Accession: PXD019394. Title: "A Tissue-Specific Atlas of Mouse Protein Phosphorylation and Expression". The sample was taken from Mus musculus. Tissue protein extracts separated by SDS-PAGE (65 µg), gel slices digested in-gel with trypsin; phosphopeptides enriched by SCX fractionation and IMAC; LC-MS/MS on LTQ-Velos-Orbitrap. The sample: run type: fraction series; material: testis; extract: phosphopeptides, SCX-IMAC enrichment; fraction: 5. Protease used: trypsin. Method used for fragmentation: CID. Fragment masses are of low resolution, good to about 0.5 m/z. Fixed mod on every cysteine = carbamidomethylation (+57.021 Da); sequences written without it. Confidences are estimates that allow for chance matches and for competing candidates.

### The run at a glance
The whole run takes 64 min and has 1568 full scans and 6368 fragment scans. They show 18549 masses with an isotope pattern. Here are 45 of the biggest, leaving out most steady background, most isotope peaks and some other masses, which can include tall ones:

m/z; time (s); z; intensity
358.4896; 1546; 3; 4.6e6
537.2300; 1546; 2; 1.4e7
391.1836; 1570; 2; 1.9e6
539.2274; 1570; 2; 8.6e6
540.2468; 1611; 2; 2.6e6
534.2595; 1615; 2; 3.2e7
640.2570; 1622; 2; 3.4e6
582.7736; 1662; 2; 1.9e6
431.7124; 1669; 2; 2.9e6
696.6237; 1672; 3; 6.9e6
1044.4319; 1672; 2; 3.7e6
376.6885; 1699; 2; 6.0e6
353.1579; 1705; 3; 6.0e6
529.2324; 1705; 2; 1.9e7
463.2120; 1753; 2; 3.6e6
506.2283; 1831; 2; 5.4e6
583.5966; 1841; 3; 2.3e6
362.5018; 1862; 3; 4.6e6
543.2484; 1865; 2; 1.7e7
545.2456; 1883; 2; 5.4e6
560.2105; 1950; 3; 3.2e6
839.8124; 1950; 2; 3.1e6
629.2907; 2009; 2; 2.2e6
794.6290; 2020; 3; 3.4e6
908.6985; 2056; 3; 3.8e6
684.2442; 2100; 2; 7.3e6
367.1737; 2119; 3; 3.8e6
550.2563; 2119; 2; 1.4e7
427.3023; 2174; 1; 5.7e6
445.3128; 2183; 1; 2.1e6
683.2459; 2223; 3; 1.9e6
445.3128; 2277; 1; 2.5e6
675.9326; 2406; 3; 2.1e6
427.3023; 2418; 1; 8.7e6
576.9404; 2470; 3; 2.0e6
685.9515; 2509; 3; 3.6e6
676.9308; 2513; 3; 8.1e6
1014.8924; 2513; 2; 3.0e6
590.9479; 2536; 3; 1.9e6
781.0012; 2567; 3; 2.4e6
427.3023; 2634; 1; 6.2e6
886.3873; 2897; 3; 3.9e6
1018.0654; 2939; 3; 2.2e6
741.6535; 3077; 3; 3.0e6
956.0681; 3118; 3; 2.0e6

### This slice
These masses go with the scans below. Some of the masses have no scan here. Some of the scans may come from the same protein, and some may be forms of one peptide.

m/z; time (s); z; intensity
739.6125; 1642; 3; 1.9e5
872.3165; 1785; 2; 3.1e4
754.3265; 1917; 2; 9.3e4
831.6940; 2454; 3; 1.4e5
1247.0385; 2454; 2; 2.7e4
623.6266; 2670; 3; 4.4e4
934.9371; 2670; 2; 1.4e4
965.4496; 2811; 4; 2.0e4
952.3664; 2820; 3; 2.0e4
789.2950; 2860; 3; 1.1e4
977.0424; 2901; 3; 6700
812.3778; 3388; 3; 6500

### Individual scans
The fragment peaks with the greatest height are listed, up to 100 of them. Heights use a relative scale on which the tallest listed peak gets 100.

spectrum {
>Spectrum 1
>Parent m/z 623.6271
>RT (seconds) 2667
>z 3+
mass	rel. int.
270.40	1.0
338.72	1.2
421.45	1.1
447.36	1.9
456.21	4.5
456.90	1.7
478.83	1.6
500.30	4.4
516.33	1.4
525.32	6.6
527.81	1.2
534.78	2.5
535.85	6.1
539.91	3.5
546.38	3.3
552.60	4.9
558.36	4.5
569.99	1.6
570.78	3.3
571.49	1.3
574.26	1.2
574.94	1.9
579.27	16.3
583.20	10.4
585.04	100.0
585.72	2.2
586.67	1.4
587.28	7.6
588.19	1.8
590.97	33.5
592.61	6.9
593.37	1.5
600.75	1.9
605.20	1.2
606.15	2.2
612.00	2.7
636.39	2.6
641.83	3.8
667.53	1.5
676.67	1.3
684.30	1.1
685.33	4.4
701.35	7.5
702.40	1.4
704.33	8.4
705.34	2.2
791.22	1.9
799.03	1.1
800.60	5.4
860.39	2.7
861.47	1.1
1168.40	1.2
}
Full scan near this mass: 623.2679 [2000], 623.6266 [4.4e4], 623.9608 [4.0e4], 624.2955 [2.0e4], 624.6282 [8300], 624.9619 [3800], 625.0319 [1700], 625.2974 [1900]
Fragment ions: 500.30 -> y4, 701.35 -> y6, 456.21 -> y8++, 539.91 -> y9++, 583.20 -> y10++, 800.60 -> y14++, 704.33 -> b6, 585.04 -> b10++, 641.83 -> b11++, 860.39 -> b8-H3PO4, 535.85 -> b10-H3PO4++, 592.61 -> b11-H3PO4++, 636.39 -> b12-H3PO4++, 590.97 -> p-H3PO4+++, 702.40 -> y6 isotope, 705.34 -> b6 isotope, 861.47 -> b8-H3PO4 isotope
Hits:
* RIPS[+79.9663]AVSS[+79.9663]PLNSPLDR	very likely
* RIPSAVS[+79.9663]S[+79.9663]PLNSPLDR	long shot
Protein: Nuclear pore complex protein Nup153 (Nup153, E9Q3G8)

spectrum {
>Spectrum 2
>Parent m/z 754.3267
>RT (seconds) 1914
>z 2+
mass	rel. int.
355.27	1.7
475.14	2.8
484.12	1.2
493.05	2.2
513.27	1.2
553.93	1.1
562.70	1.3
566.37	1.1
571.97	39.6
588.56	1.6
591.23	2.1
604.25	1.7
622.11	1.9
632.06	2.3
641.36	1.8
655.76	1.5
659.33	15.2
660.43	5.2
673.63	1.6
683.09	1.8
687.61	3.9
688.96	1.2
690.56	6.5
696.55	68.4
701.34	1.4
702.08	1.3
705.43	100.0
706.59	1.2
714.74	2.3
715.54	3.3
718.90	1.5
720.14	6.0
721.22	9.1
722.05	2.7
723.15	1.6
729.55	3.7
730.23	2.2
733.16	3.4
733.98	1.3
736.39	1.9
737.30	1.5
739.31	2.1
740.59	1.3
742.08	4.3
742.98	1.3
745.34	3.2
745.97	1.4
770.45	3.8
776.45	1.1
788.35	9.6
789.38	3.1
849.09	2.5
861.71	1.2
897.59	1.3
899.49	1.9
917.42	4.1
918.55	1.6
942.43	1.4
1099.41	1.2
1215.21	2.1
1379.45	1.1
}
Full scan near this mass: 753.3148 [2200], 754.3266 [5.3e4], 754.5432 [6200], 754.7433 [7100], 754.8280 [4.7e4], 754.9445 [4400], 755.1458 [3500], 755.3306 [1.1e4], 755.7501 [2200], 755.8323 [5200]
Fragment ions: 659.33 -> y5, 788.35 -> y6, 917.42 -> y7, 571.97 -> y9++, 591.23 -> b5, 720.14 -> b6, 849.09 -> b7, 770.45 -> y6-H2O, 493.05 -> b5-H3PO4, 622.11 -> b6-H3PO4, 705.43 -> p-H3PO4++, 745.34 -> p-H2O++, 660.43 -> y5 isotope, 789.38 -> y6 isotope, 918.55 -> y7 isotope
Hits:
* [-17.0265]-QSS[+79.9663]PQEEPTWKK	very likely
* [-17.0265]-QS[+79.9663]SPQEEPTWKK	long shot
Protein: Pre-mRNA-splicing factor CWC22 homolog (Cwc22, Q8C5N3)

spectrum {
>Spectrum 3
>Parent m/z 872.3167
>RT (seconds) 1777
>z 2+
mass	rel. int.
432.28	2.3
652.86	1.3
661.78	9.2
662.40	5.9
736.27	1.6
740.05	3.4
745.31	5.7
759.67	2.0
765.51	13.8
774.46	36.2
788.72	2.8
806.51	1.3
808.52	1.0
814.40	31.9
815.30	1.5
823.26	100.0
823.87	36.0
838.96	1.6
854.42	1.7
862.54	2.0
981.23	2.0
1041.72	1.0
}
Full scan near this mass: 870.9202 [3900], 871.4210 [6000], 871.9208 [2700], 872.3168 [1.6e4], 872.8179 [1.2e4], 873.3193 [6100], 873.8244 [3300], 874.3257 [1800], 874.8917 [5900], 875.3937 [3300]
Fragment ions: 432.28 -> y3, 662.40 -> y5, 661.78 -> y10++, 788.72 -> y12++, 740.05 -> y12-H3PO4++, 823.26 -> p-H3PO4++
Hits:
* S[+79.9663]SS[+79.9663]PEDRYTEQER	likely
* SS[+79.9663]S[+79.9663]PEDRYTEQER	long shot
* S[+79.9663]S[+79.9663]SPEDRYTEQER	long shot
Protein: Pre-mRNA-splicing factor CWC22 homolog (Cwc22, Q8C5N3)

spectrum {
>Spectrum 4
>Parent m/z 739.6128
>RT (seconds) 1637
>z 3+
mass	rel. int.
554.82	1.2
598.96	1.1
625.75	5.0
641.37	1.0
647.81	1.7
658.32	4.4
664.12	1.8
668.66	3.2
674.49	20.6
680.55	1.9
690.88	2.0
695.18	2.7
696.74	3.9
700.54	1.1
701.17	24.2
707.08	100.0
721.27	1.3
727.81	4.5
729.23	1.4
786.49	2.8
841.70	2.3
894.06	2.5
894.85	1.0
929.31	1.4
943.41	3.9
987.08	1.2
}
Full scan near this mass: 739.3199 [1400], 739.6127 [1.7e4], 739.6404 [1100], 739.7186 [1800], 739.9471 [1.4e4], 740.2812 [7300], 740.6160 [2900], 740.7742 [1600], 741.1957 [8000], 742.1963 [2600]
Fragment ions: 786.49 -> y12++, 658.32 -> y16+++, 696.74 -> y17+++, 894.06 -> b15-H3PO4++, 707.08 -> p-H3PO4+++
Hits:
* [+42.0106]-SDSGEQNYGERES[+79.9663]RS[+79.9663]ASR	toss-up
* [+42.0106]-SDSGEQNYGERES[+79.9663]RSAS[+79.9663]R	long shot
* [+42.0106]-SDSGEQNYGERESRS[+79.9663]AS[+79.9663]R	long shot
Protein: Transformer-2 protein homolog beta (Tra2b, P62996)

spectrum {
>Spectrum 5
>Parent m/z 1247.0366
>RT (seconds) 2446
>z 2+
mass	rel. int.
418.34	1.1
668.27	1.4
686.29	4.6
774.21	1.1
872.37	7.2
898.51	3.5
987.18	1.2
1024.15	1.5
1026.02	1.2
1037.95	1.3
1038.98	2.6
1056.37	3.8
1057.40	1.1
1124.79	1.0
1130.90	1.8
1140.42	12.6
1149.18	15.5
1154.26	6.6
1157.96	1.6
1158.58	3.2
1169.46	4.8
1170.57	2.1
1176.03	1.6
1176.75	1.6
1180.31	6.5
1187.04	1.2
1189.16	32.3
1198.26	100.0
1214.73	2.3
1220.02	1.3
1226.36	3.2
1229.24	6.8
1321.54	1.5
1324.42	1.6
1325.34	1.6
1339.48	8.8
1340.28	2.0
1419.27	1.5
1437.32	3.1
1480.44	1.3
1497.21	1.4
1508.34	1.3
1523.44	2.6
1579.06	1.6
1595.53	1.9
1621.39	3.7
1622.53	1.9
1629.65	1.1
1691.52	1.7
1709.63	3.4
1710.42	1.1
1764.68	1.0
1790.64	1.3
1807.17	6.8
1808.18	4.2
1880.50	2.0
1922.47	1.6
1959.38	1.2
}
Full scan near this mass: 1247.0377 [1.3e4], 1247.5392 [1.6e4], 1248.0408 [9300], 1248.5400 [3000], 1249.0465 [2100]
Fragment ions: 872.37 -> y8, 1154.26 -> y10, 1437.32 -> y13, 1140.42 -> y21++, 898.51 -> b8, 1621.39 -> b15, 774.21 -> y8-H3PO4, 1226.36 -> y12-H3PO4, 1523.44 -> b15-H3PO4, 1339.48 -> y13-H3PO4 or b13, 1198.26 -> p-H3PO4++, 1622.53 -> b15 isotope
Hits:
* ITVEKDPDSALGIS[+79.9663]DGETS[+79.9663]PSSK	toss-up
* ITVEKDPDSALGIS[+79.9663]DGET[+79.9663]SPSSK	long shot
* ITVEKDPDSALGISDGET[+79.9663]S[+79.9663]PSSK	long shot
* ITVEKDPDSALGIS[+79.9663]DGETSPS[+79.9663]SK	long shot
Protein: Cordon-bleu protein-like 1 (Cobll1, Q3UMF0), if the peptide is right

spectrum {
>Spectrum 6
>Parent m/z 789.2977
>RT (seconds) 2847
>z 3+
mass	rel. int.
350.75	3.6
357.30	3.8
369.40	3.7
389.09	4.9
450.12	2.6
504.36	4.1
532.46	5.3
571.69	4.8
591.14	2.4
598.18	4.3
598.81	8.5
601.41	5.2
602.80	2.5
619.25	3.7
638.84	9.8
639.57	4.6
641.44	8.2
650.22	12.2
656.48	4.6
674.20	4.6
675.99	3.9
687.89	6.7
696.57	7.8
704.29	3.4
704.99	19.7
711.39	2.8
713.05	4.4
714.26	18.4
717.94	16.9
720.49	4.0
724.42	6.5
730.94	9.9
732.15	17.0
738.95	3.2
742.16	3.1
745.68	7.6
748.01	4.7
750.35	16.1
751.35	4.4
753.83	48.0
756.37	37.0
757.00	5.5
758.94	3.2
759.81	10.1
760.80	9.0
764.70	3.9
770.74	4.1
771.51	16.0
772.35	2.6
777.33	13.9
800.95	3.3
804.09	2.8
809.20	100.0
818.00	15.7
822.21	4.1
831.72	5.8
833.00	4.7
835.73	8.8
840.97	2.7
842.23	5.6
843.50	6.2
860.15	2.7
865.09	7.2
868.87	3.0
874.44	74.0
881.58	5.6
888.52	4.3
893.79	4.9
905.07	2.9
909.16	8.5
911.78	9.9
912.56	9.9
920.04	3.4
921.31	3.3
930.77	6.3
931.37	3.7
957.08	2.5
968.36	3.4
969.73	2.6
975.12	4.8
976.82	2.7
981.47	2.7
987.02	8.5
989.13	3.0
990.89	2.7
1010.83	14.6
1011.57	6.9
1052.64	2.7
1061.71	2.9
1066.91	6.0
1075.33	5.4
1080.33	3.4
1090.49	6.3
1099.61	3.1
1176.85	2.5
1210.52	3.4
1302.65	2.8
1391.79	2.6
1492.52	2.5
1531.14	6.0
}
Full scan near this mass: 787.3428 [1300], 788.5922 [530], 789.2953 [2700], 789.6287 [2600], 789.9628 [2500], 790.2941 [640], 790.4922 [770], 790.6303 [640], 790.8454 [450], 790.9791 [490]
Fragment ions: 753.83 -> y12++, 818.00 -> y13++, 874.44 -> y14++, 1010.83 -> y16++, 619.25 -> b5, 732.15 -> b6, 704.99 -> y12-H3PO4++, 714.26 -> b6-H2O, 809.20 -> y13-H2O++ or y13-NH3++, 756.37 -> p-H3PO4+++
Hits:
* DTECLLQDS[+79.9663]S[+79.9663]DIEAMEGHR	very likely
Protein: DNA excision repair protein ERCC-5 (Ercc5, P35689)

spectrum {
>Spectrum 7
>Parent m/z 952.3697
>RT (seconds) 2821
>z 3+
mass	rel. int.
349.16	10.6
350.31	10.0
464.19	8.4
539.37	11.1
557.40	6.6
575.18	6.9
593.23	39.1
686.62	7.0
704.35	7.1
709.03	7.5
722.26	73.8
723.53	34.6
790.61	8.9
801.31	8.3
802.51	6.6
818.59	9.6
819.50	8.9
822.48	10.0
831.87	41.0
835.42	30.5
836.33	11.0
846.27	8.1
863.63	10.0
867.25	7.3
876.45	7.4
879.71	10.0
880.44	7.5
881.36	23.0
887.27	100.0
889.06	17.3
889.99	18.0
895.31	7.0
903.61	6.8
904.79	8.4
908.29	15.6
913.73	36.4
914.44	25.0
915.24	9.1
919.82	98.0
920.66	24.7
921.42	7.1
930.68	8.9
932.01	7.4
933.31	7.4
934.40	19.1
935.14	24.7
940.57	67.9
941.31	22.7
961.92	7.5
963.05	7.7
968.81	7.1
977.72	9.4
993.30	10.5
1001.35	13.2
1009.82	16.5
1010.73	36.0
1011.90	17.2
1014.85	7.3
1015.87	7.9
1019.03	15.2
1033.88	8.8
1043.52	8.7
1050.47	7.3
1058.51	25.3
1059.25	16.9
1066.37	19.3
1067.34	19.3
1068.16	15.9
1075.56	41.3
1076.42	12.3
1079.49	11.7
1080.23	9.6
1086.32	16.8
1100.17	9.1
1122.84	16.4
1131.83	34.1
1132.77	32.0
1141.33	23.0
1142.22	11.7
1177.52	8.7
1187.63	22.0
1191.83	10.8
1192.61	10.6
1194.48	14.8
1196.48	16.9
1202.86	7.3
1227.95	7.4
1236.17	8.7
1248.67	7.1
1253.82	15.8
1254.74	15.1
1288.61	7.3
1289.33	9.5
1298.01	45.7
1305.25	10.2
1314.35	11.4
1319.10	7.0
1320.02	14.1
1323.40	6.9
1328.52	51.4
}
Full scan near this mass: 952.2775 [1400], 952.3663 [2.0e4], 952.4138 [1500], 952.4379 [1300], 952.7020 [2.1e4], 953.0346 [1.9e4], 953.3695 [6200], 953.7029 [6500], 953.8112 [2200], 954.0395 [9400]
Fragment ions: 349.16 -> y3, 464.19 -> y4, 593.23 -> y5, 722.26 -> y6, 835.42 -> y7, 1079.49 -> y9, 1194.48 -> y10, 1323.40 -> y11, 1019.03 -> y16++, 1075.56 -> y17++, 889.06 -> b15++, 1010.73 -> b17++, 1131.83 -> b19++, 1196.48 -> b20++, 1253.82 -> b21++, 704.35 -> y6-H2O, 933.31 -> y8-NH3, 1319.10 -> y22-H2O++, 914.44 -> b9-H2O, 822.48 -> b14-H2O++, 961.92 -> b17-H3PO4++, 1058.51 -> b18-H2O++, 1187.63 -> b20-H2O++, 1248.67 -> b22-H3PO4++, 1288.61 -> b22-H2O++, 801.31 -> b8-H2O or y13-H2O++, 919.82 -> p-H3PO4+++, 836.33 -> y7 isotope
Hits:
* SLSDATMLIHS[+79.9663]S[+79.9663]EEDEDLEEDSSR	likely
* S[+79.9663]LSDATMLIHS[+79.9663]SEEDEDLEEDSSR	long shot
Protein: Tyrosine-protein phosphatase non-receptor type (Ptpn21, G5E8J4)

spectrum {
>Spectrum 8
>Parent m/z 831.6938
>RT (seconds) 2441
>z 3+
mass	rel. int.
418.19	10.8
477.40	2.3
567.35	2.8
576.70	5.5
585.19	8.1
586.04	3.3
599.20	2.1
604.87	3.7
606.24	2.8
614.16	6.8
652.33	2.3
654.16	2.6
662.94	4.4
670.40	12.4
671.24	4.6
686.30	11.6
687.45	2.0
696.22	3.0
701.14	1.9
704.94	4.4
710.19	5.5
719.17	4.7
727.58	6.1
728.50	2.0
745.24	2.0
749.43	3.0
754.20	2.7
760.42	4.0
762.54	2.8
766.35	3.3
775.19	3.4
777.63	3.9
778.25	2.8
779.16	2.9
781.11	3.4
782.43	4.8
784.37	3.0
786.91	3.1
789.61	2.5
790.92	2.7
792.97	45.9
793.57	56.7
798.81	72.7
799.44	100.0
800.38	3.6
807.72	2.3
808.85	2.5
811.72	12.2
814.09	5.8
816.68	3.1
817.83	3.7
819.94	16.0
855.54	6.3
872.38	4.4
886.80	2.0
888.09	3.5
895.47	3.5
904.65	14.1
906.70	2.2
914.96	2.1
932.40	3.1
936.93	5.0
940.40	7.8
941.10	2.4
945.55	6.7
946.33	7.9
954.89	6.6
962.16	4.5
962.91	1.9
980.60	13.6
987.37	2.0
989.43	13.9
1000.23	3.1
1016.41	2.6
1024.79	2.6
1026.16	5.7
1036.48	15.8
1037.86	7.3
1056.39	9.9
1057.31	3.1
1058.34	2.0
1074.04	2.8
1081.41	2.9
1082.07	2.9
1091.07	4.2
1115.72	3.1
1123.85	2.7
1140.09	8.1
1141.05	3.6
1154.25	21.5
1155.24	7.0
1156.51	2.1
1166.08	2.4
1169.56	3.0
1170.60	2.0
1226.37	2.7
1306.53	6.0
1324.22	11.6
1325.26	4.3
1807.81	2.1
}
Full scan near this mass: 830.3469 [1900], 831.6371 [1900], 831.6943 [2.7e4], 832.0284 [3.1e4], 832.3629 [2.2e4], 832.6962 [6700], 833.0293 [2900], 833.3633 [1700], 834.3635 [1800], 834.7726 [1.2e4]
Fragment ions: 418.19 -> y4, 585.19 -> y5, 872.38 -> y8, 987.37 -> y9, 1154.25 -> y10, 1324.22 -> y12, 719.17 -> y13++, 1140.09 -> y21++, 793.57 -> y22+++, 1169.56 -> b11, 811.72 -> b15++, 1807.81 -> b17, 954.89 -> b18++, 749.43 -> y15-H3PO4++, 766.35 -> b7-NH3, 704.94 -> b14-H3PO4++, 762.54 -> b15-H3PO4++, 790.92 -> b16-H3PO4++, 989.43 -> b19-H3PO4++, 1037.86 -> b20-H3PO4++, 670.40 -> b13++ or y13-H3PO4++, 686.30 -> b6 or y6, 904.65 -> b17++ or y17++, 1056.39 -> b10 or y10-H3PO4, 799.44 -> p-H3PO4+++, 586.04 -> y5 isotope, 1155.24 -> y10 isotope, 1170.60 -> b11 isotope, 1325.26 -> y12 isotope
Hits:
* ITVEKDPDSALGIS[+79.9663]DGETS[+79.9663]PSSK	very likely
Protein: Cordon-bleu protein-like 1 (Cobll1, Q3UMF0)

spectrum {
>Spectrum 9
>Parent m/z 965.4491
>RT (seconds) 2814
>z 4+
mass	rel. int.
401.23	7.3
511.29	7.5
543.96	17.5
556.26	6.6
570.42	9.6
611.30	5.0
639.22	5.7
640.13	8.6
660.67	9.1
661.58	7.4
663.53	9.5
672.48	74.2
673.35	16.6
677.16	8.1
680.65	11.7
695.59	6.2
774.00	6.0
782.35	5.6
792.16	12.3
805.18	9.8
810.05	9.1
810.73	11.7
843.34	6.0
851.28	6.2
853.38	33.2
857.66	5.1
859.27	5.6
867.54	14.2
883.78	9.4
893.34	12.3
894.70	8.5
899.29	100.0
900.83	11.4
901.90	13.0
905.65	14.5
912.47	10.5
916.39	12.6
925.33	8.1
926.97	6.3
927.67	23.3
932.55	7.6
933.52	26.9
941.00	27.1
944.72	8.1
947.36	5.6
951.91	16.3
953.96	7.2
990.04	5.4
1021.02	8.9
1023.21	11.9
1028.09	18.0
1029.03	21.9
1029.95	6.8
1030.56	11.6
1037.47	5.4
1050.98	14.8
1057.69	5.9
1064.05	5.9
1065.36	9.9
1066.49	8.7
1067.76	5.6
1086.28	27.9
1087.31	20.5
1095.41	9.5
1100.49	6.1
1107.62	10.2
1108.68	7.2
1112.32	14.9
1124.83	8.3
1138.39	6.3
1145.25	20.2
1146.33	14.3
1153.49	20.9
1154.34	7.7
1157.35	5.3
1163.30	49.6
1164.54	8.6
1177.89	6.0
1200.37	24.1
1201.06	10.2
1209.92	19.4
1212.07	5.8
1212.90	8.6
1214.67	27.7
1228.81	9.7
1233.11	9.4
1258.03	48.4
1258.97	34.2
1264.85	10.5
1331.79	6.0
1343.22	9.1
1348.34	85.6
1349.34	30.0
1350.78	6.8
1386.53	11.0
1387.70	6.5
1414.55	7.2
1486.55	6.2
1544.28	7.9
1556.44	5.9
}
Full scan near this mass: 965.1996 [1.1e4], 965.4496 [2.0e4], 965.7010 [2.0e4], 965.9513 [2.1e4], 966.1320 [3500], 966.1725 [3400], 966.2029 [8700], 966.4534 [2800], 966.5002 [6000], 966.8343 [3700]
Fragment ions: 401.23 -> y3, 543.96 -> y9++, 672.48 -> y11++, 1414.55 -> y12, 853.38 -> y15++, 1029.03 -> y18++, 1214.67 -> y21++, 1348.34 -> y24++, 899.29 -> y24+++, 1163.30 -> b11, 1331.79 -> b13, 901.90 -> b17++, 1028.09 -> b20-H3PO4++, 1258.03 -> b24++ or b25-H3PO4++, 1386.53 -> b26++ or b27-H3PO4++
Hits:
* EIFVSESSQGVPAVDQKPSS[+79.9663]PPPAPCPSEIQMEPR selected as M+1	likely
* EIFVSESSQGVPAVDQKPS[+79.9663]SPPPAPCPSEIQMEPR selected as M+1	long shot
Protein: Centrosomal protein of 120 kDa (Cep120, Q7TSG1)

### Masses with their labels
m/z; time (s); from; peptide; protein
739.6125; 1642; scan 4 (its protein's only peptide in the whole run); [+42.0106]-SDSGEQNYGERES[+79.9663]RS[+79.9663]ASR (site uncertain); Tra2b (rests on one peptide)
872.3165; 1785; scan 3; S[+79.9663]SS[+79.9663]PEDRYTEQER (site uncertain); Cwc22
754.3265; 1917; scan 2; [-17.0265]-QSS[+79.9663]PQEEPTWKK (site uncertain); Cwc22
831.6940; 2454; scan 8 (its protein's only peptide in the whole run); ITVEKDPDSALGIS[+79.9663]DGETS[+79.9663]PSSK; Cobll1 (rests on one peptide)
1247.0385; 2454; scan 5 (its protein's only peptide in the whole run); ITVEKDPDSALGIS[+79.9663]DGETS[+79.9663]PSSK (uncertain); Cobll1, if the peptide is right (rests on one peptide)
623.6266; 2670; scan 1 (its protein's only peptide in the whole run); RIPS[+79.9663]AVSS[+79.9663]PLNSPLDR (site uncertain); Nup153 (rests on one peptide)
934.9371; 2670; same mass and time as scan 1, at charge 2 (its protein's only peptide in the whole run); RIPS[+79.9663]AVSS[+79.9663]PLNSPLDR (site uncertain); Nup153 (rests on one peptide)
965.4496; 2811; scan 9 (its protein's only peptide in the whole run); EIFVSESSQGVPAVDQKPSS[+79.9663]PPPAPCPSEIQMEPR selected as M+1 (site uncertain); Cep120 (rests on one peptide)
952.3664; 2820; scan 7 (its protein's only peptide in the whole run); SLSDATMLIHS[+79.9663]S[+79.9663]EEDEDLEEDSSR (site uncertain); Ptpn21 (rests on one peptide)
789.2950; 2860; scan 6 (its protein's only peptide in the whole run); DTECLLQDS[+79.9663]S[+79.9663]DIEAMEGHR; Ercc5 (rests on one peptide)
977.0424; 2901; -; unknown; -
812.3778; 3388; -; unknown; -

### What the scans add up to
- Scans 2 and 3: 2 peptides of Pre-mRNA-splicing factor CWC22 homolog (Cwc22, Q8C5N3). These scans cover residues 25-37 and 104-115 of its 908 residues.